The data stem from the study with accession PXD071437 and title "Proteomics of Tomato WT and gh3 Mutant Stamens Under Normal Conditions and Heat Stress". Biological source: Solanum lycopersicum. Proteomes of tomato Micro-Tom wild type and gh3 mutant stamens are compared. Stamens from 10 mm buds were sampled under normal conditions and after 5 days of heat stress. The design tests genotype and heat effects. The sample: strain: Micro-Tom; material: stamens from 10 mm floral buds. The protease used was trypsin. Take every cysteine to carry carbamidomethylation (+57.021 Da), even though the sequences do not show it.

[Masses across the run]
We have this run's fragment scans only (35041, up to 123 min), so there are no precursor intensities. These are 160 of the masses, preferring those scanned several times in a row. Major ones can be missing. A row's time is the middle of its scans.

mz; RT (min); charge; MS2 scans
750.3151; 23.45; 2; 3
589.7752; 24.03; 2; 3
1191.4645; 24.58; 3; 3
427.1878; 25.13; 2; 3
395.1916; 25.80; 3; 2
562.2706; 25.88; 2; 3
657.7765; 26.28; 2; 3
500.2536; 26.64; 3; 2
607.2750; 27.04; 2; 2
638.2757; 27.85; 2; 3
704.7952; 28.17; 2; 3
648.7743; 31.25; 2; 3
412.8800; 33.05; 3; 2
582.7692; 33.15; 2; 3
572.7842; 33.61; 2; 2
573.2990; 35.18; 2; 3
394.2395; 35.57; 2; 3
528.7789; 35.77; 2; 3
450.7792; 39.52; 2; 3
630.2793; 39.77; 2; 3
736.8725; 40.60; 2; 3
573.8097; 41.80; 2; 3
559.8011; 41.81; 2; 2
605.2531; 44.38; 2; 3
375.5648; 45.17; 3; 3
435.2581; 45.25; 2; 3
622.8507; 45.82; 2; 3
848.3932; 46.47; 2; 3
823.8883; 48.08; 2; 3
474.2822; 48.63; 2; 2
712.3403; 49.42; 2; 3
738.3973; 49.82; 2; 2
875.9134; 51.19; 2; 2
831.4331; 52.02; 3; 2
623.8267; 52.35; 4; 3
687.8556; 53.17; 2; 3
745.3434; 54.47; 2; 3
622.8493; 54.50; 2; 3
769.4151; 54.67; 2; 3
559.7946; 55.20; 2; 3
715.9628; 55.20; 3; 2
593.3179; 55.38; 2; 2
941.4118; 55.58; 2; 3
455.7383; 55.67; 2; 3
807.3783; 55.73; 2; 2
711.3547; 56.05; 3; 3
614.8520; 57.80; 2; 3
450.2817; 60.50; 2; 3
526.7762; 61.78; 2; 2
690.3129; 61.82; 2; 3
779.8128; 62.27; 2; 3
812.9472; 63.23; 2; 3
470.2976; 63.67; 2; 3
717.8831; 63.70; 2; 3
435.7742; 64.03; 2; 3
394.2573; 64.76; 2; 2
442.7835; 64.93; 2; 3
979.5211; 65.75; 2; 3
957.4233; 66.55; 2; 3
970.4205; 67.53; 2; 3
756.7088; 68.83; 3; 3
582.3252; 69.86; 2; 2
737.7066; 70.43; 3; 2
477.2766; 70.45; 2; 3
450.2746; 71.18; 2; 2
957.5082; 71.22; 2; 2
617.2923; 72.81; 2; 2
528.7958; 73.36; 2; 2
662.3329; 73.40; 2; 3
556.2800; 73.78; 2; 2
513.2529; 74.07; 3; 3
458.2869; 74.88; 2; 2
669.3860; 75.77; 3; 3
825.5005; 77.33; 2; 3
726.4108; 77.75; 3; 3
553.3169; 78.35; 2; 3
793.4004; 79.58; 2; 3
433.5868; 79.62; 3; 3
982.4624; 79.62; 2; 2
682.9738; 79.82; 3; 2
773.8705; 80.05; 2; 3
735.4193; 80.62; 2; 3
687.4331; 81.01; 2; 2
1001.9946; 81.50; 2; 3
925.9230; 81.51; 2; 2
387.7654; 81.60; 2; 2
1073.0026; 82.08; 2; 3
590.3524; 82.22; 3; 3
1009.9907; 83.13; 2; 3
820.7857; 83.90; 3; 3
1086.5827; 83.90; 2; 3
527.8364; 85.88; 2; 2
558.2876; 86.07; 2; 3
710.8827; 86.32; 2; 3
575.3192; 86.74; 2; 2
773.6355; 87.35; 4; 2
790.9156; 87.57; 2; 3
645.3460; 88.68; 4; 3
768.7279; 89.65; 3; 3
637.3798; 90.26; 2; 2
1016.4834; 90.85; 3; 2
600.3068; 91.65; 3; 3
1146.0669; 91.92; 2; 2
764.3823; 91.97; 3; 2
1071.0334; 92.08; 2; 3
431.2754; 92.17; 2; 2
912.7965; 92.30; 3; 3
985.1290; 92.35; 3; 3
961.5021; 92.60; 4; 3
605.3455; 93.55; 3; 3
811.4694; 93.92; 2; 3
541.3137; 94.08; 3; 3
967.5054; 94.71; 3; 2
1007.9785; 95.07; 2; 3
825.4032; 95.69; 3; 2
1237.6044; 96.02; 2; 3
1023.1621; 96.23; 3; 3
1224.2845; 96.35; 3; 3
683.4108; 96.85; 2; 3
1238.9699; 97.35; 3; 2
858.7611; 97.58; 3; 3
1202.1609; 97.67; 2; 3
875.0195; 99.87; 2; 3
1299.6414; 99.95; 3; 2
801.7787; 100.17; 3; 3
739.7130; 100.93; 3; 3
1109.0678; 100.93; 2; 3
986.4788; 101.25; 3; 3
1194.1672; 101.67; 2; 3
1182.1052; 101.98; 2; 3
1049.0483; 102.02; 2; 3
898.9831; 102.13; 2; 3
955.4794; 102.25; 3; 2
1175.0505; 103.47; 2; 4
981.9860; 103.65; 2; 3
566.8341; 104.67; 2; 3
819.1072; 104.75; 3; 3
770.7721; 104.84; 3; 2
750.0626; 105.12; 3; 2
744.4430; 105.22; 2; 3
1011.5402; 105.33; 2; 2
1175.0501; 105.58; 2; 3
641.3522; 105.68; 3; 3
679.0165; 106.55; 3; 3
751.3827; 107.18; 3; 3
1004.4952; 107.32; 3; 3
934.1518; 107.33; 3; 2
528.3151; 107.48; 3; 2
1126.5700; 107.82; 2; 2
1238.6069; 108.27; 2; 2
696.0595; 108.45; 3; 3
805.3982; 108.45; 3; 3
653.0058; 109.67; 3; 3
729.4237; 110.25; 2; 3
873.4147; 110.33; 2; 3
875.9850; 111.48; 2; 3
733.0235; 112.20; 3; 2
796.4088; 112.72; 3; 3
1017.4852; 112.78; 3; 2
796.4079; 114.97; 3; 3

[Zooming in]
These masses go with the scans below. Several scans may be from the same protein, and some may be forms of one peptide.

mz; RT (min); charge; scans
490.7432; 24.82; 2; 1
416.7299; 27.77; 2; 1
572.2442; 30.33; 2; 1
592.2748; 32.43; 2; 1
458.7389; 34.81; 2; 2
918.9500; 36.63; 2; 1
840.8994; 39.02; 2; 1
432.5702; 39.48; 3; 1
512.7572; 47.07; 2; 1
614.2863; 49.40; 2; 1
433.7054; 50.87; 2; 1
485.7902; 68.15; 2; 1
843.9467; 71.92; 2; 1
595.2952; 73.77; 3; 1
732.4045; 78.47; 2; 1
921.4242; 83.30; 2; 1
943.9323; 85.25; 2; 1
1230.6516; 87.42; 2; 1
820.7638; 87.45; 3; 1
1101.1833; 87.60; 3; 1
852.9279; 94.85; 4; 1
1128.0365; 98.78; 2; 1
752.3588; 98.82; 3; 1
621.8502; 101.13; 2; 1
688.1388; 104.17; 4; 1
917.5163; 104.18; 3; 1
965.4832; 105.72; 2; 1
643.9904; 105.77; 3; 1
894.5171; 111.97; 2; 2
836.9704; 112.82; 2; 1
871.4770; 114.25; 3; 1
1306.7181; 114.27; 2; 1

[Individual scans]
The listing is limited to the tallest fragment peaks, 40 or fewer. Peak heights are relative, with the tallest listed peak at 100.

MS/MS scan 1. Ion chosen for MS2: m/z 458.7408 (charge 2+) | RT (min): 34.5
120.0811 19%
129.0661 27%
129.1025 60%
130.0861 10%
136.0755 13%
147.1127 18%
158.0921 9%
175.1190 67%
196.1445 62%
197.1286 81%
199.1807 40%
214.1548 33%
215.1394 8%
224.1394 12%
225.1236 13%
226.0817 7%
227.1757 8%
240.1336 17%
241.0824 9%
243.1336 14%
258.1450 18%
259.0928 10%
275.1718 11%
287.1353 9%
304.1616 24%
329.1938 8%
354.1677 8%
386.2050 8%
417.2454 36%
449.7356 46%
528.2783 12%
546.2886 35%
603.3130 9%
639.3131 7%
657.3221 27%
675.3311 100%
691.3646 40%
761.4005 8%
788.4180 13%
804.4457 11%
Peak identities: 175.1190 y1 +R, 304.1616 y2 +E, 417.2454 y3 +L, 546.2886 y4 +E, 675.3311 y5 +E, 788.4180 y6 +I, 158.0921 y1-NH3, 287.1353 y2-NH3, 528.2783 y4-H2O, 657.3221 y5-H2O, 224.1394 b2-H2O, 225.1236 b2-NH3, 354.1677 b3-NH3, 214.1548 a2, 449.7356 p-H2O 2+, 215.1394 internal IE-CO, 241.0824 internal EE-H2O, 243.1336 internal IE, 259.0928 internal EE
Sequence: QIEELER
Confidence: secure, 98%
Protein: V-type proton ATPase subunit C (LOC101251661, A0A3Q7FN07)

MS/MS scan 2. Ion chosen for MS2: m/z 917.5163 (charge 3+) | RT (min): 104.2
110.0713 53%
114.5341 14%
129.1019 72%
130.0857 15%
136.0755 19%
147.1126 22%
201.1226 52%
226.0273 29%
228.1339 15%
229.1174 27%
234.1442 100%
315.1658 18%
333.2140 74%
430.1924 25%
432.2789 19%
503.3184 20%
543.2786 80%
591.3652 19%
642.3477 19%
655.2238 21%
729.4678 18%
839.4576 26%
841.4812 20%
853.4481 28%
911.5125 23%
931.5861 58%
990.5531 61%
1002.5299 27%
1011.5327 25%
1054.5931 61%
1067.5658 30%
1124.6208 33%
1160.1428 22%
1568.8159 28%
Peak identities: 147.1126 y1 +K, 234.1442 y2 +S, 333.2140 y3 +V, 432.2789 y4 +V, 503.3184 y5 +A, 931.5861 y9, 591.3652 y11 2+ +HL, 990.5531 y19 2+, 1054.5931 y20 2+ +K, 229.1174 b2 +DL, 430.1924 b4 +SN, 543.2786 b5 +L, 642.3477 b6 +V, 1568.8159 b15, 853.4481 b16 2+ +H, 1067.5658 b20 2+, 129.1019 y1-H2O, 130.0857 y1-NH3, 1002.5299 b19-NH3 2+, 201.1226 a2, 911.5125 p-NH3 3+, 228.1339 internal NL, 315.1658 internal LSN, 110.0713 imm(H)
Sequence: DLSNLVKPADVVTSEHLTTLLAVVSK picked at isotope +1
Confidence: secure, 99%
Protein: V-type proton ATPase subunit C (LOC101251661, A0A3Q7FN07)

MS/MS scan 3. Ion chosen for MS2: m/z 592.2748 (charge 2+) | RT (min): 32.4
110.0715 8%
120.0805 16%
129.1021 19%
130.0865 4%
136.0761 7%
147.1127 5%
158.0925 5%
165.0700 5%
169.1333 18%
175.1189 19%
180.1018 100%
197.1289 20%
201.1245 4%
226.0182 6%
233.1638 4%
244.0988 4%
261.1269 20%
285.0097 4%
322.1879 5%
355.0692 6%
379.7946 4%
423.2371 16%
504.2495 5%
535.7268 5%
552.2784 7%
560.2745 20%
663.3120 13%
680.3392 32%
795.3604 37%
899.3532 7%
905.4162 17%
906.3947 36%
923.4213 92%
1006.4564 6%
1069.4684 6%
Peak identities: 175.1189 y1 +R, 322.1879 y2 +F, 423.2371 y3 +T, 552.2784 y4 +E, 680.3392 y5 +Q, 795.3604 y6 +D, 923.4213 y7 +Q, 535.7268 y8 2+ +M(ox), 261.1269 b2 +LM(ox), 158.0925 y1-NH3, 663.3120 y5-NH3, 905.4162 y7-H2O, 906.3947 y7-NH3, 1006.4564 y8-CH4SO, 197.1289 b2-CH4SO, 560.2745 p-CH4SO 2+, 120.0805 imm(F)
Sequence: LM(ox)QDQETFR
Confidence: secure, 99%
Protein: V-type proton ATPase subunit C (LOC101251661, A0A3Q7FN07)

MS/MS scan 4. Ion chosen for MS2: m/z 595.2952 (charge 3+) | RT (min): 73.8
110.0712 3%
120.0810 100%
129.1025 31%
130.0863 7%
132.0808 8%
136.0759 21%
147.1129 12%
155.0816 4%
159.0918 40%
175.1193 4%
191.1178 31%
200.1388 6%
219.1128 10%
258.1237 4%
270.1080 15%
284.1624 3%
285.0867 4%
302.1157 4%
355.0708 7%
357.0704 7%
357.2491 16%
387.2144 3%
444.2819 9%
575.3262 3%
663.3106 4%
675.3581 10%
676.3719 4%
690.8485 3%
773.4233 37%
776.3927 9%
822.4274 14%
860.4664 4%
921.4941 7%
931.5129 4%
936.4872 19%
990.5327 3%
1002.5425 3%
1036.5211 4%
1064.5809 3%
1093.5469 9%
Peak identities: 147.1129 y1 +K, 357.2491 y3 +PL, 444.2819 y4 +S, 575.3262 y5 +M, 676.3719 y6 +T, 773.4233 y7 +P, 387.2144 y7 2+, 936.4872 y8 +Y, 1064.5809 y9 +K, 219.1128 b2 +FA, 129.1025 y1-H2O, 130.0863 y1-NH3, 191.1178 a2, 200.1388 internal AK, 258.1237 internal AW, 302.1157 internal WD, 120.0810 imm(F), 136.0759 imm(Y), 159.0918 imm(W)
Sequence: FAWDEAKYPTMSPLK
Confidence: secure, 99%
Protein: V-type proton ATPase subunit C (LOC101251661, A0A3Q7FN07)

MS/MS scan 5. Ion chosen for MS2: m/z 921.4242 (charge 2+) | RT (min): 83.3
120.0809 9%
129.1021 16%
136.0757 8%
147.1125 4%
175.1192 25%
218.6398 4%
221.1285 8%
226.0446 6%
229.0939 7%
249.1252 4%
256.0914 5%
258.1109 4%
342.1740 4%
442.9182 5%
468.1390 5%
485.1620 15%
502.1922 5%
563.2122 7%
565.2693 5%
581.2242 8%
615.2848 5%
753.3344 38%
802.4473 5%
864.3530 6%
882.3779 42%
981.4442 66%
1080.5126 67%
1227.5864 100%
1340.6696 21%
Peak identities: 175.1192 y1 +R, 565.2693 y4 +QFD, 753.3344 y6 +GM, 882.3779 y7 +E, 981.4442 y8 +V, 1080.5126 y9 +V, 1227.5864 y10 +F, 1340.6696 y11 +L, 502.1922 b5, 256.0914 b3-H2O, 485.1620 b5-NH3, 229.0939 internal NN, 120.0809 imm(F)
Sequence: GSENNLFVVEGMQFDR
Confidence: secure, 99%
Protein: RuBisCO large subunit-binding protein subunit beta, chloroplastic (A0A3Q7FWZ9)

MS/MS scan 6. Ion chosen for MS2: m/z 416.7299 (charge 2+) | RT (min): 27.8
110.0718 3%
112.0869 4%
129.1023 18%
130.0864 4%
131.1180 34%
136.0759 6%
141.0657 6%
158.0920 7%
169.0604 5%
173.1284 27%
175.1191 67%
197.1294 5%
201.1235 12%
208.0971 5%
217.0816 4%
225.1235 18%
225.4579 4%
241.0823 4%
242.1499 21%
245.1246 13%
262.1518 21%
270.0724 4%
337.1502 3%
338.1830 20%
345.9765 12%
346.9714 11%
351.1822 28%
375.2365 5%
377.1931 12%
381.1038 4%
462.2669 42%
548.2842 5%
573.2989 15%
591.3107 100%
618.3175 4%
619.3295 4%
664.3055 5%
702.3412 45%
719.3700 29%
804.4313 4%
Peak identities: 175.1191 y1 +R, 262.1518 y2 +S, 375.2365 y3 +I, 462.2669 y4 +S, 591.3107 y5 +E, 719.3700 y6 +Q, 242.1499 b2 +LQ, 158.0920 y1-NH3, 245.1246 y2-NH3, 573.2989 y5-H2O, 702.3412 y6-NH3, 351.1822 y6-H2O 2+, 225.1235 b2-NH3, 173.1284 internal SI-CO, 201.1235 internal SI, 217.0816 internal ES, 112.0869 imm(R-NH3)
Sequence: LQESISR
Confidence: secure, 99%
Protein: V-type proton ATPase subunit C (LOC101251661, A0A3Q7FN07)

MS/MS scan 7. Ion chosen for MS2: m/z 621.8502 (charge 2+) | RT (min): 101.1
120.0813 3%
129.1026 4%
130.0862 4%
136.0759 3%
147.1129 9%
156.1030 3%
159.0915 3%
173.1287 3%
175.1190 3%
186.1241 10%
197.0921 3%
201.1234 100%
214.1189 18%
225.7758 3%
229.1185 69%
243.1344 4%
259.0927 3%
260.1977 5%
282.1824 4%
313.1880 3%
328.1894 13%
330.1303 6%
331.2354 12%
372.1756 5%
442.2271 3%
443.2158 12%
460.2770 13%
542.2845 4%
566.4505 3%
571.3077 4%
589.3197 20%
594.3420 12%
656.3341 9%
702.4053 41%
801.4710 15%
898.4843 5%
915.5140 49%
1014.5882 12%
Peak identities: 147.1129 y1 +K, 260.1977 y2 +I, 331.2354 y3 +A, 460.2770 y4 +E, 589.3197 y5 +E, 702.4053 y6 +L, 801.4710 y7 +V, 915.5140 y8 +N, 1014.5882 y9 +V, 229.1185 b2 +DL, 328.1894 b3 +V, 442.2271 b4 +N, 129.1026 y1-H2O, 130.0862 y1-NH3, 571.3077 y5-H2O, 898.4843 y8-NH3, 201.1234 a2, 186.1241 internal VN-CO, 214.1189 internal VN, 243.1344 internal LE, 259.0927 internal EE, 313.1880 internal VNV, 330.1303 internal EEA, 372.1756 internal LEE, 443.2158 internal LEEA
Sequence: DLVNVLEEAIK
Confidence: secure, 99%
Protein: RuBisCO large subunit-binding protein subunit beta, chloroplastic (A0A3Q7FWZ9)

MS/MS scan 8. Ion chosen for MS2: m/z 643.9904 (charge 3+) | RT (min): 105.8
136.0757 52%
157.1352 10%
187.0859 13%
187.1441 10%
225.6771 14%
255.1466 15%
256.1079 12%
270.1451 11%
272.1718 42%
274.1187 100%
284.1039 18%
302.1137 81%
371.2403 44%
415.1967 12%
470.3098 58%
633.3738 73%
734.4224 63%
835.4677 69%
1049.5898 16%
Peak identities: 272.1718 y2 +PR, 371.2403 y3 +V, 470.3098 y4 +V, 633.3738 y5 +Y, 734.4224 y6 +T, 835.4677 y7 +T, 1049.5898 y9 +TL, 302.1137 b2 +DW, 415.1967 b3 +L, 255.1466 y2-NH3, 284.1039 b2-H2O, 274.1187 a2, 136.0757 imm(Y)
Sequence: DWLSSYETLTTYVVPR
Confidence: secure, 99%
Protein: V-type proton ATPase subunit C (LOC101251661, A0A3Q7FN07)

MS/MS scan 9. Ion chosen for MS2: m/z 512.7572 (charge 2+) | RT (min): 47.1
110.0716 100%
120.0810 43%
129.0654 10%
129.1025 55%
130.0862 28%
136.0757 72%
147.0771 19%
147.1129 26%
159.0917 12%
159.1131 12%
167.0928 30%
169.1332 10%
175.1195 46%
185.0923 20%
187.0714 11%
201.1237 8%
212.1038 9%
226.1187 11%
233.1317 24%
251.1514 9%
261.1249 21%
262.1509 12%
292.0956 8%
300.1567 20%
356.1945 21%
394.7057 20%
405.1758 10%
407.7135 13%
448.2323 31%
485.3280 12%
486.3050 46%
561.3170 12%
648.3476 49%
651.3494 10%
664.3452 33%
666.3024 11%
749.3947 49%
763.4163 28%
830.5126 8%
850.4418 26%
Peak identities: 175.1195 y1 +R, 262.1509 y2 +S, 448.2323 y3 +W, 561.3170 y4 +L, 648.3476 y5 +S, 749.3947 y6 +T, 850.4418 y7 +T, 147.0771 a2, 159.0917 imm(W)
Sequence: SSTTSLWSR
Confidence: secure, 99%
Protein: V-type proton ATPase subunit C (LOC101251661, A0A3Q7FN07)

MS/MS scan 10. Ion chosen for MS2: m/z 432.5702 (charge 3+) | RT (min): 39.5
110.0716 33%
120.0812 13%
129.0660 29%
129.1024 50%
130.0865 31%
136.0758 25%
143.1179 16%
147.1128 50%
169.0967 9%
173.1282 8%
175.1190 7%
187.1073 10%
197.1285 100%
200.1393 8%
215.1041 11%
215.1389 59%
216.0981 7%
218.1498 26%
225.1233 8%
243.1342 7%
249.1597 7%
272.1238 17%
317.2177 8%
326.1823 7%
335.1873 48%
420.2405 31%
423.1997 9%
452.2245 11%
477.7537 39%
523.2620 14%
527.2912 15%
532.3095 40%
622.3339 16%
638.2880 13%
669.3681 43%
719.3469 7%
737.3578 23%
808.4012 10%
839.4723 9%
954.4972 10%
Peak identities: 147.1128 y1 +K, 218.1498 y2 +A, 317.2177 y3 +V, 532.3095 y5 +SQ, 669.3681 y6 +H, 335.1873 y6 2+, 839.4723 y8 +GI, 420.2405 y8 2+, 954.4972 y9 +D, 477.7537 y9 2+, 527.2912 y10 2+ +V, 243.1342 b2 +EI, 129.1024 y1-H2O, 130.0865 y1-NH3, 200.1393 y2-H2O, 326.1823 y6-H2O 2+, 225.1233 b2-H2O, 215.1389 a2, 187.1073 internal VD-CO, 215.1041 internal VD, 216.0981 internal SQ, 272.1238 internal VDG, 423.1997 internal DGIH, 452.2245 internal HSQV, 110.0716 imm(H)
Sequence: EIVDGIHSQVAK
Confidence: secure, 99%
Protein: V-type proton ATPase subunit C (LOC101251661, A0A3Q7FN07)

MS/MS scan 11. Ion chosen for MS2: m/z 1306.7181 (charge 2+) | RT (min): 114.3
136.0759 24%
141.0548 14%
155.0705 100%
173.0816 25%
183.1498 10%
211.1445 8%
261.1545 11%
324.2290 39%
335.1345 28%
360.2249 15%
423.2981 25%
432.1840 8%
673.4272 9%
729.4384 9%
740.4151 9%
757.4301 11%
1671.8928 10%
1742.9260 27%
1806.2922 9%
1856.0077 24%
Peak identities: 261.1545 y2 +NK, 360.2249 y3 +V, 673.4272 y6 +TLV, 1671.8928 y15, 1742.9260 y16 +A, 1856.0077 y17 +I, 335.1345 b3 +NGY, 432.1840 b4 +P, 757.4301 b7 +ILV, 183.1498 internal PI-CO, 211.1445 internal PI, 324.2290 internal PIL, 423.2981 internal PILV, 136.0759 imm(Y)
Sequence: NGYPILVIAEDIEQEALATLVVNK
Confidence: probable, 90%
Protein: RuBisCO large subunit-binding protein subunit beta, chloroplastic (A0A3Q7FWZ9)

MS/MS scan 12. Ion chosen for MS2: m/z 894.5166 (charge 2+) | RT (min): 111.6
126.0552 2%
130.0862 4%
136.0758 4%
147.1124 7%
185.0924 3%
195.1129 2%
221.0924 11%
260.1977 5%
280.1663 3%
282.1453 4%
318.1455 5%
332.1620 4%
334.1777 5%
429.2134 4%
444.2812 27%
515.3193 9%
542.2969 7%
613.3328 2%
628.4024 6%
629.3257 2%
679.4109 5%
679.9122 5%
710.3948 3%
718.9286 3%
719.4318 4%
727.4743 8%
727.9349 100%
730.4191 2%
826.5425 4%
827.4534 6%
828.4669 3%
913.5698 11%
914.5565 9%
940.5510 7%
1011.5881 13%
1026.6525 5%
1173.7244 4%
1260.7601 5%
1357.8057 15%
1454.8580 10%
Peak identities: 147.1124 y1 +K, 260.1977 y2 +I, 444.2812 y4 +PS, 515.3193 y5 +A, 628.4024 y6 +L, 727.4743 y7 +V, 826.5425 y8 +V, 913.5698 y9 +S, 1026.6525 y10 +L, 1173.7244 y11 +F, 1260.7601 y12 +S, 1357.8057 y13 +P, 679.4109 y13 2+, 1454.8580 y14 +P, 727.9349 y14 2+, 221.0924 b2 +YG, 334.1777 b3 +L, 130.0862 y1-NH3, 718.9286 y14-H2O 2+, 719.4318 y14-NH3 2+, 185.0924 internal PS, 195.1129 internal PP, 282.1453 internal PPS, 332.1620 internal PSF, 429.2134 internal PPSF, 542.2969 internal PPSFL, 629.3257 internal PPSFLS, 136.0758 imm(Y), 679.9122 y13 2+ isotope
Sequence: YGLPPSFLSVVLAPSIK
Confidence: secure, 99%
Protein: V-type proton ATPase subunit C (LOC101251661, A0A3Q7FN07)

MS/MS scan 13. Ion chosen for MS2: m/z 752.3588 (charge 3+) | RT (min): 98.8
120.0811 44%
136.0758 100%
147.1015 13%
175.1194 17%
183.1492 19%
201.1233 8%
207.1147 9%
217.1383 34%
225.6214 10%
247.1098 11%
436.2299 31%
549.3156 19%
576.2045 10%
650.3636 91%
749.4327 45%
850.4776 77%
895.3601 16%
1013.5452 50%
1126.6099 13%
Peak identities: 175.1194 y1 +R, 436.2299 y3 +FN, 549.3156 y4 +L, 650.3636 y5 +T, 749.4327 y6 +V, 850.4776 y7 +T, 1013.5452 y8 +Y, 895.3601 b7, 217.1383 a2, 201.1233 internal TV, 120.0811 imm(F), 136.0758 imm(Y)
Sequence: MLYEDNEYALYTVTLFNR
Confidence: secure, 99%
Protein: V-type proton ATPase subunit C (LOC101251661, A0A3Q7FN07)

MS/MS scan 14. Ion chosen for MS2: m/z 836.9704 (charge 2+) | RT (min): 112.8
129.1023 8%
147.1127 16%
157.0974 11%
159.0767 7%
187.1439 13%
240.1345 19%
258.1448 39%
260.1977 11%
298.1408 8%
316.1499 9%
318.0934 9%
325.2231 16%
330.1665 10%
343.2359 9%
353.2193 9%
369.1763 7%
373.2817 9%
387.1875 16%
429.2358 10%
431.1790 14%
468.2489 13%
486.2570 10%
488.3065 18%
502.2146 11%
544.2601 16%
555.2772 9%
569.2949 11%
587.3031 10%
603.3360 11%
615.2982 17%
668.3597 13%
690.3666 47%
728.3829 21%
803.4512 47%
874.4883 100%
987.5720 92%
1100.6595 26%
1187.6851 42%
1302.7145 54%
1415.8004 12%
Peak identities: 147.1127 y1 +K, 260.1977 y2 +I, 373.2817 y3 +L, 488.3065 y4 +D, 603.3360 y5 +D, 690.3666 y6 +S, 803.4512 y7 +L, 874.4883 y8 +A, 987.5720 y9 +L, 1100.6595 y10 +L, 1187.6851 y11 +S, 1302.7145 y12 +D, 1415.8004 y13 +L, 157.0974 b2 +VG, 258.1448 b3 +T, 486.2570 b5 +LD, 429.2358 y8-NH3 2+, 240.1345 b3-H2O, 353.2193 b4-H2O, 468.2489 b5-H2O, 555.2772 b6-H2O, 668.3597 b7-H2O, 129.1023 a2, 159.0767 internal GT, 298.1408 internal LDS-H2O, 316.1499 internal LDS, 318.0934 internal SDD, 330.1665 internal TLD, 387.1875 internal GTLD, 431.1790 internal LSDD
Sequence: VGTLDSLLALSDDLIK
Confidence: secure, 99%
Protein: V-type proton ATPase subunit C (LOC101251661, A0A3Q7FN07)

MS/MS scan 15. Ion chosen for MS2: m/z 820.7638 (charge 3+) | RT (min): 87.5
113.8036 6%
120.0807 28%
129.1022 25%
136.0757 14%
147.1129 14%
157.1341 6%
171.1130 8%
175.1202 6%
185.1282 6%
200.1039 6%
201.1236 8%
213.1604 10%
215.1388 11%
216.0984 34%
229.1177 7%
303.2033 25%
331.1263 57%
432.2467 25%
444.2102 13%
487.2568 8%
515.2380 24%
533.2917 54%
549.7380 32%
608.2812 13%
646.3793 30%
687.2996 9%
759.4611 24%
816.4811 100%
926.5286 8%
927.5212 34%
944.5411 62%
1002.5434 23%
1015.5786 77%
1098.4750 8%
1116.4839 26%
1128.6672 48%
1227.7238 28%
Peak identities: 147.1129 y1 +K, 303.2033 y3 +GV, 432.2467 y4 +E, 533.2917 y5 +T, 646.3793 y6 +I, 759.4611 y7 +L, 816.4811 y8 +G, 944.5411 y9 +Q, 1015.5786 y10 +A, 1128.6672 y11 +L, 1227.7238 y12 +V, 216.0984 b2 +TN, 331.1263 b3 +D, 444.2102 b4 +L, 687.2996 b7 +AGD, 129.1022 y1-H2O, 926.5286 y9-H2O, 927.5212 y9-NH3, 1116.4839 b12-H2O, 157.1341 internal LA-CO, 171.1130 internal GL, 185.1282 internal LA, 200.1039 internal AQ, 201.1236 internal DL-CO, 213.1604 internal VL, 215.1388 internal IT, 229.1177 internal DL
Sequence: TNDLAGDGTTTSVVLAQGLITEGVK
Confidence: secure, 99%
Protein: RuBisCO large subunit-binding protein subunit beta, chloroplastic (A0A3Q7FWZ9)

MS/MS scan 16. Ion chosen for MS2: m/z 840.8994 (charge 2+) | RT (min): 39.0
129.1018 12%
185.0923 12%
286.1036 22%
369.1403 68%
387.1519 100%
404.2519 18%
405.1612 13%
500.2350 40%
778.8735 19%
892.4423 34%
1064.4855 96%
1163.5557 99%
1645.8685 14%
Peak identities: 404.2519 y4, 892.4423 y9, 1064.4855 y11 +GD, 1163.5557 y12 +V, 405.1612 b4, 129.1018 y1-H2O, 286.1036 b3-H2O, 387.1519 b4-H2O, 500.2350 b5-H2O
Sequence: DSTTIVGDGSTQDAVSK
Confidence: probable, 90%
Protein: RuBisCO large subunit-binding protein subunit beta, chloroplastic (A0A3Q7FWZ9)

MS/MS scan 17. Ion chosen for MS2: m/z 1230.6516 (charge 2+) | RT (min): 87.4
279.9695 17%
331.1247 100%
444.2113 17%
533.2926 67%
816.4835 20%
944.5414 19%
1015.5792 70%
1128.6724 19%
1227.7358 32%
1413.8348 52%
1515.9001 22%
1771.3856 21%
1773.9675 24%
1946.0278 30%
The same neutral mass as scan 15, in a different charge state and at about the same time. Recurring here: that scan's b3, b4, y5, y8, y9, y10, y11 and y12.
Peak identities: 533.2926 y5, 816.4835 y8 +GLI, 944.5414 y9 +Q, 1015.5792 y10 +A, 1128.6724 y11 +L, 1227.7358 y12 +V, 1413.8348 y14 +SV, 1946.0278 y20, 331.1247 b3 +TND, 444.2113 b4 +L
Sequence: TNDLAGDGTTTSVVLAQGLITEGVK
Confidence: probable, 90%
Protein: RuBisCO large subunit-binding protein subunit beta, chloroplastic (A0A3Q7FWZ9)

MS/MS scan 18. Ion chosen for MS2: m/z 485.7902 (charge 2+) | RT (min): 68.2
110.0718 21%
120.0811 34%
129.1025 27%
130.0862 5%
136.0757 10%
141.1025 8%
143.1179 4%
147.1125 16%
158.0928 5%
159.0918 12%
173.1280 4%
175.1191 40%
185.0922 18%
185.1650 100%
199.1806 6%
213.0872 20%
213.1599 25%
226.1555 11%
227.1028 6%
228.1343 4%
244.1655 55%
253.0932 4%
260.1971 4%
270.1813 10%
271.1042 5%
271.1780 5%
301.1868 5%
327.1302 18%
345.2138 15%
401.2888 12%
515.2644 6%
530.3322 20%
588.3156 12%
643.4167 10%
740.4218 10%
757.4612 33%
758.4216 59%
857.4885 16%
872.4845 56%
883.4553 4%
Peak identities: 147.1125 y1 +K, 244.1655 y2 +P, 345.2138 y3 +T, 588.3156 y5 +GW, 758.4216 y7 +GL, 857.4885 y8 +V, 213.1599 b2 +LV, 270.1813 b3 +G, 129.1025 y1-H2O, 130.0862 y1-NH3, 226.1555 y2-H2O, 185.1650 a2, 228.1343 internal GLG, 159.0918 imm(W)
Sequence: LVGLGWTPK
Confidence: secure, 99%
Protein: GDP-L-fucose synthase (A0A3Q7H696)

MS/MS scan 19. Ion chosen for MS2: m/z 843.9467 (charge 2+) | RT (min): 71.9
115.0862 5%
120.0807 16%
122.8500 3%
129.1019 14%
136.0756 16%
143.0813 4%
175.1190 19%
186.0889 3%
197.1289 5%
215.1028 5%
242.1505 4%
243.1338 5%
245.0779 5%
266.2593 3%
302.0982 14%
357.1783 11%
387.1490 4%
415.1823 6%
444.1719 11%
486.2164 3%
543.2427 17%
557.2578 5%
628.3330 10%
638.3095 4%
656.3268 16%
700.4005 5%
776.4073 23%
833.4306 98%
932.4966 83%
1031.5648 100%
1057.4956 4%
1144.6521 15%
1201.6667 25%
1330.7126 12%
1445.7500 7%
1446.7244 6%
Peak identities: 175.1190 y1 +R, 776.4073 y7, 833.4306 y8 +G, 932.4966 y9 +V, 1031.5648 y10 +V, 1144.6521 y11 +I, 1201.6667 y12 +G, 1330.7126 y13 +E, 1445.7500 y14 +D, 143.0813 b2 +AA, 242.1505 b3 +V, 357.1783 b4 +D, 486.2164 b5 +E, 543.2427 b6 +G, 656.3268 b7 +I, 638.3095 b7-H2O, 115.0862 a2, 628.3330 a7, 215.1028 internal VD, 245.0779 internal DE, 302.0982 internal DEG, 415.1823 internal AVDE
Sequence: AAVDEGIVVGGGCTLLR
Confidence: secure, 99%
Protein: RuBisCO large subunit-binding protein subunit beta, chloroplastic (A0A3Q7FWZ9)

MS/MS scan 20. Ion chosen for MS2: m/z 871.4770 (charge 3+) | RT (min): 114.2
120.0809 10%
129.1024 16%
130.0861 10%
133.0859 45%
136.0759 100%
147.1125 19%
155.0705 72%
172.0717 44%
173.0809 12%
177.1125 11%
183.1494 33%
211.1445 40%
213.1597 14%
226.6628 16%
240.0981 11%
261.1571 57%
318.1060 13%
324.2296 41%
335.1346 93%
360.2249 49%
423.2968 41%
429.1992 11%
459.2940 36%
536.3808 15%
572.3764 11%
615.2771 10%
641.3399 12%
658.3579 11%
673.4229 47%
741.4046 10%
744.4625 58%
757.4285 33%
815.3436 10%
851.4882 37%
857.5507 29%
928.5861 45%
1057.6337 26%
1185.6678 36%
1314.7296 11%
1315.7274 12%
The same neutral mass as scan 11, in a different charge state and at about the same time. Shared peaks include scan 11's b3, b7, y2, y3 and y6.
Peak identities: 147.1125 y1 +K, 261.1571 y2 +N, 360.2249 y3 +V, 459.2940 y4 +V, 572.3764 y5 +L, 673.4229 y6 +T, 744.4625 y7 +A, 857.5507 y8 +L, 928.5861 y9 +A, 1057.6337 y10 +E, 1185.6678 y11 +Q, 1314.7296 y12 +E, 172.0717 b2 +NG, 335.1346 b3 +Y, 658.3579 b6 +PIL, 757.4285 b7 +V, 129.1024 y1-H2O, 130.0861 y1-NH3, 318.1060 b3-NH3, 641.3399 b6-NH3, 183.1494 internal PI-CO, 211.1445 internal PI, 213.1597 internal LV, 324.2296 internal PIL, 423.2968 internal PILV, 429.1992 internal IAED, 536.3808 internal PILVI, 136.0759 imm(Y), 1315.7274 y12 isotope
Sequence: NGYPILVIAEDIEQEALATLVVNK
Confidence: secure, 99%
Protein: RuBisCO large subunit-binding protein subunit beta, chloroplastic (A0A3Q7FWZ9)

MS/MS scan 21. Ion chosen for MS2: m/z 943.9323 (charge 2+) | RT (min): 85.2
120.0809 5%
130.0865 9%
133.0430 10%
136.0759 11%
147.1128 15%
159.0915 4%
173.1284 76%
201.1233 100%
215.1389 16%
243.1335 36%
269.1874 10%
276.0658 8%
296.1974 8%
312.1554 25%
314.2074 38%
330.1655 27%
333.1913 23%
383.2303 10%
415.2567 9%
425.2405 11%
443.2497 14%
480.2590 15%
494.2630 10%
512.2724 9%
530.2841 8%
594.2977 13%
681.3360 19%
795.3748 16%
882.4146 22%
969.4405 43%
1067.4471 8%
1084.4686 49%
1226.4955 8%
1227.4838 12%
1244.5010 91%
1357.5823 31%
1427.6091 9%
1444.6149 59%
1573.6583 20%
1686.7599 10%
Peak identities: 147.1128 y1 +K, 333.1913 y2 +W, 480.2590 y3 +F, 594.2977 y4 +N, 681.3360 y5 +S, 795.3748 y6 +N, 882.4146 y7 +S, 969.4405 y8 +S, 1084.4686 y9 +D, 1244.5010 y10 +C, 1357.5823 y11 +L, 1444.6149 y12 +S, 1573.6583 y13 +E, 201.1233 b2 +SI, 314.2074 b3 +L, 443.2497 b4 +E, 530.2841 b5 +S, 130.0865 y1-NH3, 1067.4471 y9-NH3, 1226.4955 y10-H2O, 1227.4838 y10-NH3, 296.1974 b3-H2O, 425.2405 b4-H2O, 512.2724 b5-H2O, 173.1284 a2, 415.2567 a4, 215.1389 internal LE-CO, 243.1335 internal LE, 276.0658 internal CD, 312.1554 internal LES-H2O, 330.1655 internal LES, 120.0809 imm(F), 133.0430 imm(C(cam)), 159.0915 imm(W)
Sequence: SILESLCDSSNSNFWK
Confidence: secure, 99%
Protein: V-type proton ATPase subunit C (LOC101251661, A0A3Q7FN07)

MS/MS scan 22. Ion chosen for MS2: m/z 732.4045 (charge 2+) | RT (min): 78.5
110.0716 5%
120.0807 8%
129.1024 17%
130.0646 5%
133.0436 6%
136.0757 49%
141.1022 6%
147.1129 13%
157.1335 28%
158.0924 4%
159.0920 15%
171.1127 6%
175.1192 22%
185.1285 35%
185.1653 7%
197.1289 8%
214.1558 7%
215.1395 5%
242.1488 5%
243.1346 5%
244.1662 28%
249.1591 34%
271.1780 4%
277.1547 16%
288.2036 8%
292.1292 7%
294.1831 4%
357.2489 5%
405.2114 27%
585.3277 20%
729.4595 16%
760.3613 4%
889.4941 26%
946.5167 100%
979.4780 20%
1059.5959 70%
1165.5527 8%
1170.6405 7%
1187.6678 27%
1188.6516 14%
Peak identities: 175.1192 y1 +R, 288.2036 y2 +L, 729.4595 y6, 889.4941 y7 +C, 946.5167 y8 +G, 1059.5959 y9 +L, 1187.6678 y10 +Q, 277.1547 b2 +LY, 405.2114 b3 +Q, 158.0924 y1-NH3, 271.1780 y2-NH3, 1170.6405 y10-NH3, 585.3277 y10-H2O 2+, 249.1591 a2, 171.1127 internal LG, 214.1558 internal QL-CO, 242.1488 internal QL, 292.1292 internal YQ, 133.0436 imm(C(cam)), 136.0757 imm(Y)
Sequence: LYQLGCTNLILR
Confidence: secure, 99%
Protein: GDP-L-fucose synthase (A0A3Q7H696)

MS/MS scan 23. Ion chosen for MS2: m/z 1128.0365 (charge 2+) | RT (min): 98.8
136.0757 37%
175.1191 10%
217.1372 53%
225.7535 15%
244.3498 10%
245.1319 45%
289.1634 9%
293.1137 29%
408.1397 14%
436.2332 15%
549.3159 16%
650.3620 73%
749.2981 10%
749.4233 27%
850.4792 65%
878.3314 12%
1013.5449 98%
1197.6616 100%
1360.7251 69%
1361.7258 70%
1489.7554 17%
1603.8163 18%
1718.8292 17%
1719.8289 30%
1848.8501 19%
Same neutral mass as scan 13, at another charge and at about the same time. The peaks in common include that scan's y1, y3, y4, y5, y6, y7 and y8.
Peak identities: 175.1191 y1 +R, 289.1634 y2 +N, 436.2332 y3 +F, 549.3159 y4 +L, 650.3620 y5 +T, 749.4233 y6 +V, 850.4792 y7 +T, 1013.5449 y8 +Y, 1197.6616 y10 +AL, 1360.7251 y11 +Y, 1489.7554 y12 +E, 1603.8163 y13 +N, 1718.8292 y14 +D, 245.1319 b2 +ML, 878.3314 b7-NH3, 217.1372 a2, 293.1137 internal YE, 408.1397 internal YED, 136.0757 imm(Y), 1361.7258 y11 isotope, 1719.8289 y14 isotope
Sequence: MLYEDNEYALYTVTLFNR
Confidence: secure, 99%
Protein: V-type proton ATPase subunit C (LOC101251661, A0A3Q7FN07)

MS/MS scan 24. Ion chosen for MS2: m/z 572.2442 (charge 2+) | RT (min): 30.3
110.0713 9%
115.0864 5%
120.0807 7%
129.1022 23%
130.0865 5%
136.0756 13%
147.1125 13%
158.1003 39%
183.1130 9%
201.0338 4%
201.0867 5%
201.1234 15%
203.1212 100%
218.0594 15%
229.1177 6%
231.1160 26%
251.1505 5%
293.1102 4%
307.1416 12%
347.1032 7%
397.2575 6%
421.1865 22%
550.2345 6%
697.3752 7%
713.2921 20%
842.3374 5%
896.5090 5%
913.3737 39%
Peak identities: 147.1125 y1 +K, 307.1416 y2 +C, 421.1865 y3 +N, 550.2345 y4 +E, 713.2921 y5 +Y, 842.3374 y6 +E, 913.3737 y7 +A, 231.1160 b2 +MV, 129.1022 y1-H2O, 130.0865 y1-NH3, 203.1212 a2, 201.0867 internal AE, 136.0756 imm(Y)
Sequence: MVAEYENCK
Confidence: secure, 99%
Protein: RuBisCO large subunit-binding protein subunit beta, chloroplastic (A0A3Q7FWZ9)

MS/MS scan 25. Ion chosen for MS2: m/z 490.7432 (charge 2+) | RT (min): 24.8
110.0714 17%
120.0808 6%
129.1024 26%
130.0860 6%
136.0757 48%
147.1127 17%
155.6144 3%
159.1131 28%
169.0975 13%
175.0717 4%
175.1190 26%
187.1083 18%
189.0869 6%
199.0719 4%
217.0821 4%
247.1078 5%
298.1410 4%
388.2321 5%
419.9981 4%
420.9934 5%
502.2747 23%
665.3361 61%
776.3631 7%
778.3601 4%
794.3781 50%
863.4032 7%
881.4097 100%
Peak identities: 175.1190 y1 +R, 388.2321 y3 +NV, 502.2747 y4 +N, 665.3361 y5 +Y, 794.3781 y6 +E, 881.4097 y7 +S, 187.1083 b2 +VS, 776.3631 y6-H2O, 863.4032 y7-H2O, 169.0975 b2-H2O, 298.1410 b3-H2O, 159.1131 a2, 189.0869 internal SE-CO, 199.0719 internal SE-H2O, 217.0821 internal SE, 136.0757 imm(Y)
Sequence: VSEYNNVR
Confidence: secure, 99%
Protein: V-type proton ATPase subunit C (LOC101251661, A0A3Q7FN07)

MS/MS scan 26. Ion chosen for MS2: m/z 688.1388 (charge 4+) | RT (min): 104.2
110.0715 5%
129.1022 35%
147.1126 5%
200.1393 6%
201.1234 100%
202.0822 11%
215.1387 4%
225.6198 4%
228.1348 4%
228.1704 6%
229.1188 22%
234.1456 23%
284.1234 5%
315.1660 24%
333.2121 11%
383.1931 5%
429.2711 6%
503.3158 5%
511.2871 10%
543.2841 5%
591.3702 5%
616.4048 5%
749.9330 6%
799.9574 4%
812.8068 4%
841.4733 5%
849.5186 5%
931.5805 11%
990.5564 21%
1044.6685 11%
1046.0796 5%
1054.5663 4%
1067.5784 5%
Peak identities: 147.1126 y1 +K, 234.1456 y2 +S, 333.2121 y3 +V, 503.3158 y5 +AV, 616.4048 y6 +L, 931.5805 y9 +TTL, 1044.6685 y10 +L, 591.3702 y11 2+ +H, 749.9330 y14 2+ +TSE, 990.5564 y19 2+, 229.1188 b2 +DL, 543.2841 b5 +SNL, 1067.5784 b20 2+, 129.1022 y1-H2O, 1046.0796 y20-NH3 2+, 201.1234 a2, 200.1393 internal NL-CO, 202.0822 internal SN, 215.1387 internal LT, 228.1348 internal NL, 228.1704 internal VK, 284.1234 internal PAD, 315.1660 internal LSN, 383.1931 internal PADV, 429.2711 internal LTTL, 110.0715 imm(H)
Sequence: DLSNLVKPADVVTSEHLTTLLAVVSK
Confidence: probable, 90%
Protein: V-type proton ATPase subunit C (LOC101251661, A0A3Q7FN07)

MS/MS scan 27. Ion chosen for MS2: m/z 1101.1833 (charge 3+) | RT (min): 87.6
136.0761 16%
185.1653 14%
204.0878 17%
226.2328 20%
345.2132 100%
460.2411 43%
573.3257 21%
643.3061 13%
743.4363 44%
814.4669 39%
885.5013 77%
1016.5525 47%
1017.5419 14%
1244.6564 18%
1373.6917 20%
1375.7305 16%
Peak identities: 345.2132 y3 +PTK, 460.2411 y4 +D, 573.3257 y5 +I, 743.4363 y7 +GI, 814.4669 y8 +A, 885.5013 y9 +A, 1016.5525 y10 +M, 1244.6564 y12 +DL, 1373.6917 y13 +E, 643.3061 b6, 185.1653 a2, 136.0761 imm(Y)
Sequence: VLSNDNPNYGYNAATGNYEDLMAAGIIDPTK
Confidence: probable, 90%
Protein: RuBisCO large subunit-binding protein subunit beta, chloroplastic (A0A3Q7FWZ9)

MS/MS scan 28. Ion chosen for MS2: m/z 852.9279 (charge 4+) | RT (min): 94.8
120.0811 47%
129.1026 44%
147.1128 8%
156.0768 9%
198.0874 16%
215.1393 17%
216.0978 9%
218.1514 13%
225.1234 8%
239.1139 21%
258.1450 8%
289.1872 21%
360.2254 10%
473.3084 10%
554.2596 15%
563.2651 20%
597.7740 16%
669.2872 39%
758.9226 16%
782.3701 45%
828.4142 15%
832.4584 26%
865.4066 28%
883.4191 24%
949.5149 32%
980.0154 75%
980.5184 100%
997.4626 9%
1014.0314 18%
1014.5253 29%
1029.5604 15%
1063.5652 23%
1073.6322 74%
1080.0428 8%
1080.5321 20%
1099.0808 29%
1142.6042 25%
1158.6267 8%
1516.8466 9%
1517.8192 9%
Peak identities: 147.1128 y1 +K, 218.1514 y2 +A, 289.1872 y3 +A, 360.2254 y4 +A, 473.3084 y5 +L, 1073.6322 y10, 1516.8466 y14, 758.9226 y14 2+, 832.4584 y15 2+ +F, 949.5149 y17 2+ +SF, 1014.0314 y18 2+ +E, 1063.5652 y19 2+ +V, 1099.0808 y20 2+ +A, 1142.6042 y21 2+ +S, 239.1139 b2 +TH, 554.2596 b5 +SDL, 669.2872 b6 +D, 782.3701 b7 +L, 883.4191 b8 +T, 997.4626 b9 +N, 563.2651 b10 2+ +Q, 129.1026 y1-H2O, 865.4066 b8-H2O, 597.7740 b11-H2O 2+, 198.0874 internal TN-H2O, 215.1393 internal LT, 216.0978 internal TN, 258.1450 internal EK, 120.0811 imm(F), 1014.5253 y18 2+ isotope
Sequence: THSDLDLTNQSAVESFFADEKPQYVILAAAK
Confidence: secure, 99%
Protein: GDP-L-fucose synthase (A0A3Q7H696)

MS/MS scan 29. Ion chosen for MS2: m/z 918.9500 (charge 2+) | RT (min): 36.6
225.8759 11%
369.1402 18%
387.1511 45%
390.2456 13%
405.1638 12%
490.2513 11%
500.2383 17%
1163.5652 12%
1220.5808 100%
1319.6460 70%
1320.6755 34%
Against scan 16, the neutral mass is about 156.10 Da heavier. Shared peaks include scan 16's b4. Moved by the same mass: scan 16's y11 to 1220.5808 (y12 here), y12 to 1319.6460 (y13 here).
Peak identities: 390.2456 y3 +SKR, 1163.5652 y11, 1220.5808 y12 +G, 1319.6460 y13 +V, 405.1638 b4, 387.1511 b4-H2O, 500.2383 b5-H2O
Sequence: DSTTIVGDGSTQDAVSKR
Confidence: probable, 90%
Protein: RuBisCO large subunit-binding protein subunit beta, chloroplastic (A0A3Q7FWZ9)

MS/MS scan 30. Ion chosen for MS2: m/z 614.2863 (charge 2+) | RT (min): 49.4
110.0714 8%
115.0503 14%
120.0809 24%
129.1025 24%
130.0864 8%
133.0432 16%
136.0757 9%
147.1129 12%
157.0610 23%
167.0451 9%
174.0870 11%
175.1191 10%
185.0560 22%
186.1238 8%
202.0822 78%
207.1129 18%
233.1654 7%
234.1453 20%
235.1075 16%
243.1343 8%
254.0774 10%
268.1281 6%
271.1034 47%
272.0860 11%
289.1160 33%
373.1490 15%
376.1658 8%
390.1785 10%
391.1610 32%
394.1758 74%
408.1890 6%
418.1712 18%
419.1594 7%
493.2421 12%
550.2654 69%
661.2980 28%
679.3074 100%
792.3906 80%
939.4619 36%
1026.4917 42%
Peak identities: 147.1129 y1 +K, 234.1453 y2 +S, 394.1758 y3 +C, 493.2421 y4 +V, 550.2654 y5 +G, 679.3074 y6 +E, 792.3906 y7 +I, 939.4619 y8 +F, 1026.4917 y9 +S, 202.0822 b2 +SN, 289.1160 b3 +S, 129.1025 y1-H2O, 130.0864 y1-NH3, 376.1658 y3-H2O, 661.2980 y6-H2O, 185.0560 b2-NH3, 271.1034 b3-H2O, 272.0860 b3-NH3, 418.1712 b4-H2O, 419.1594 b4-NH3, 174.0870 a2, 207.1129 internal SF-CO, 235.1075 internal SF, 243.1343 internal IE, 120.0809 imm(F), 133.0432 imm(C(cam))
Sequence: SNSFIEGVCSK
Confidence: secure, 99%
Protein: V-type proton ATPase subunit C (LOC101251661, A0A3Q7FN07)

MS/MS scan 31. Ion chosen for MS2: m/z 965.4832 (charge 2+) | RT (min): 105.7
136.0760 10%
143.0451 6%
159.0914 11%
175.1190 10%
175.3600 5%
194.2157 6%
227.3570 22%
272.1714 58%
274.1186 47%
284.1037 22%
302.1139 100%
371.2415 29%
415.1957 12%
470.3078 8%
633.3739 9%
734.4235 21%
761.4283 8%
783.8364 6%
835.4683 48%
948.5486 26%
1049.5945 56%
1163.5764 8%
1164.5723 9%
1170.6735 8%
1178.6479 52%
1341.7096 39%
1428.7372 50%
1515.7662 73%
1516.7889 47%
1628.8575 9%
Same neutral mass as scan 8, in a different charge state and at about the same time. Recurring here: that scan's b3, y2, y3, y4, y5, y6, y7 and y9.
Peak identities: 175.1190 y1 +R, 272.1714 y2 +P, 371.2415 y3 +V, 470.3078 y4 +V, 633.3739 y5 +Y, 734.4235 y6 +T, 835.4683 y7 +T, 948.5486 y8 +L, 1049.5945 y9 +T, 1178.6479 y10 +E, 1341.7096 y11 +Y, 1428.7372 y12 +S, 1515.7662 y13 +S, 1628.8575 y14 +L, 302.1139 b2 +DW, 415.1957 b3 +L, 284.1037 b2-H2O, 274.1186 a2, 136.0760 imm(Y), 159.0914 imm(W)
Sequence: DWLSSYETLTTYVVPR
Confidence: secure, 99%
Protein: V-type proton ATPase subunit C (LOC101251661, A0A3Q7FN07)

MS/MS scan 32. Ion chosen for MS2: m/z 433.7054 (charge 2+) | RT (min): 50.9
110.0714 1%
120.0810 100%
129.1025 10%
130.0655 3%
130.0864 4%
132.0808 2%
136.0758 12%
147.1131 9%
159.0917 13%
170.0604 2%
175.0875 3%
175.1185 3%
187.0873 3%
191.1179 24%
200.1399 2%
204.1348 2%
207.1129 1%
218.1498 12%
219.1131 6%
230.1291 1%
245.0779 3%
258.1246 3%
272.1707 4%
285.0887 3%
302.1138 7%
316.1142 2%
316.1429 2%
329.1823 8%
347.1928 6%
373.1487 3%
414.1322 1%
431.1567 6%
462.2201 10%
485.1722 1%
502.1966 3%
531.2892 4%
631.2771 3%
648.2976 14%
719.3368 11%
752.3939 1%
Peak identities: 147.1131 y1 +K, 218.1498 y2 +A, 347.1928 y3 +E, 462.2201 y4 +D, 648.2976 y5 +W, 719.3368 y6 +A, 219.1131 b2 +FA, 129.1025 y1-H2O, 130.0864 y1-NH3, 200.1399 y2-H2O, 329.1823 y3-H2O, 631.2771 y5-NH3, 316.1429 y5-NH3 2+, 191.1179 a2, 230.1291 internal AW-CO, 245.0779 internal DE, 258.1246 internal AW, 302.1138 internal WD, 316.1142 internal DEA, 373.1487 internal AWD, 431.1567 internal WDE, 502.1966 internal AWDE, 120.0810 imm(F), 159.0917 imm(W)
Sequence: FAWDEAK
Confidence: secure, 99%
Protein: V-type proton ATPase subunit C (LOC101251661, A0A3Q7FN07)

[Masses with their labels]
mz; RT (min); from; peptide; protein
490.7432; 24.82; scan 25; VSEYNNVR; V-type proton ATPase subunit C (A0A3Q7FN07)
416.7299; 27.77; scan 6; LQESISR; V-type proton ATPase subunit C (A0A3Q7FN07)
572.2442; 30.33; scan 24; MVAEYENCK; RuBisCO large subunit-binding protein subunit beta, chloroplastic (A0A3Q7FWZ9)
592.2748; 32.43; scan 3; LM(ox)QDQETFR; V-type proton ATPase subunit C (A0A3Q7FN07)
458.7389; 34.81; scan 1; QIEELER; V-type proton ATPase subunit C (A0A3Q7FN07)
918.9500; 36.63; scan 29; DSTTIVGDGSTQDAVSKR; RuBisCO large subunit-binding protein subunit beta, chloroplastic (A0A3Q7FWZ9)
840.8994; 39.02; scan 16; DSTTIVGDGSTQDAVSK; RuBisCO large subunit-binding protein subunit beta, chloroplastic (A0A3Q7FWZ9)
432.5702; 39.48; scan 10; EIVDGIHSQVAK; V-type proton ATPase subunit C (A0A3Q7FN07)
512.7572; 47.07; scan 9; SSTTSLWSR; V-type proton ATPase subunit C (A0A3Q7FN07)
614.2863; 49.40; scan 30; SNSFIEGVCSK; V-type proton ATPase subunit C (A0A3Q7FN07)
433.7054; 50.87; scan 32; FAWDEAK; V-type proton ATPase subunit C (A0A3Q7FN07)
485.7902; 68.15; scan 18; LVGLGWTPK; GDP-L-fucose synthase (A0A3Q7H696)
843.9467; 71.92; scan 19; AAVDEGIVVGGGCTLLR; RuBisCO large subunit-binding protein subunit beta, chloroplastic (A0A3Q7FWZ9)
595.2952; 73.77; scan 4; FAWDEAKYPTMSPLK; V-type proton ATPase subunit C (A0A3Q7FN07)
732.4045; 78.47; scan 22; LYQLGCTNLILR; GDP-L-fucose synthase (A0A3Q7H696)
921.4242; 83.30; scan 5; GSENNLFVVEGMQFDR; RuBisCO large subunit-binding protein subunit beta, chloroplastic (A0A3Q7FWZ9)
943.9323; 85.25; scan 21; SILESLCDSSNSNFWK; V-type proton ATPase subunit C (A0A3Q7FN07)
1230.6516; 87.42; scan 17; TNDLAGDGTTTSVVLAQGLITEGVK; RuBisCO large subunit-binding protein subunit beta, chloroplastic (A0A3Q7FWZ9)
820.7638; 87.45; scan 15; TNDLAGDGTTTSVVLAQGLITEGVK; RuBisCO large subunit-binding protein subunit beta, chloroplastic (A0A3Q7FWZ9)
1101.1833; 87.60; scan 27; VLSNDNPNYGYNAATGNYEDLMAAGIIDPTK; RuBisCO large subunit-binding protein subunit beta, chloroplastic (A0A3Q7FWZ9)
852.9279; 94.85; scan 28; THSDLDLTNQSAVESFFADEKPQYVILAAAK; GDP-L-fucose synthase (A0A3Q7H696)
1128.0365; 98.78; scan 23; MLYEDNEYALYTVTLFNR; V-type proton ATPase subunit C (A0A3Q7FN07)
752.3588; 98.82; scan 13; MLYEDNEYALYTVTLFNR; V-type proton ATPase subunit C (A0A3Q7FN07)
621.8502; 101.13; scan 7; DLVNVLEEAIK; RuBisCO large subunit-binding protein subunit beta, chloroplastic (A0A3Q7FWZ9)
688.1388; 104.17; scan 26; DLSNLVKPADVVTSEHLTTLLAVVSK; V-type proton ATPase subunit C (A0A3Q7FN07)
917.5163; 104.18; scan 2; DLSNLVKPADVVTSEHLTTLLAVVSK picked at isotope +1; V-type proton ATPase subunit C (A0A3Q7FN07)
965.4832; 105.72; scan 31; DWLSSYETLTTYVVPR; V-type proton ATPase subunit C (A0A3Q7FN07)
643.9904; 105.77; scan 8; DWLSSYETLTTYVVPR; V-type proton ATPase subunit C (A0A3Q7FN07)
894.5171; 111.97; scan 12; YGLPPSFLSVVLAPSIK; V-type proton ATPase subunit C (A0A3Q7FN07)
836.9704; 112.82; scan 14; VGTLDSLLALSDDLIK; V-type proton ATPase subunit C (A0A3Q7FN07)
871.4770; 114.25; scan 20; NGYPILVIAEDIEQEALATLVVNK; RuBisCO large subunit-binding protein subunit beta, chloroplastic (A0A3Q7FWZ9)
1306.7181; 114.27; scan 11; NGYPILVIAEDIEQEALATLVVNK; RuBisCO large subunit-binding protein subunit beta, chloroplastic (A0A3Q7FWZ9)

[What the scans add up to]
- Scans 1, 2, 3, 4, 6, 8, 9, 10, 12, 13, 14, 21, 23, 25, 26, 30, 31 and 32: 15 peptides of V-type proton ATPase subunit C (LOC101251661, A0A3Q7FN07). These scans cover residues 16-31, 48-74, 78-84, 107-133, 142-149, 167-192, 197-212, 216-233, 269-277, 311-327 and 334-349 of its 376 residues.
- Scans 5, 7, 11, 15, 16, 17, 19, 20, 24, 27 and 29: 9 peptides of RuBisCO large subunit-binding protein subunit beta, chloroplastic (A0A3Q7FWZ9). These scans cover residues 150-174, 250-265, 279-287, 300-334, 396-413, 473-489 and 539-569 of its 614 residues.
- Scans 18, 22 and 28: 3 peptides of GDP-L-fucose synthase (A0A3Q7H696). These scans cover residues 26-68 and 284-292 of its 313 residues.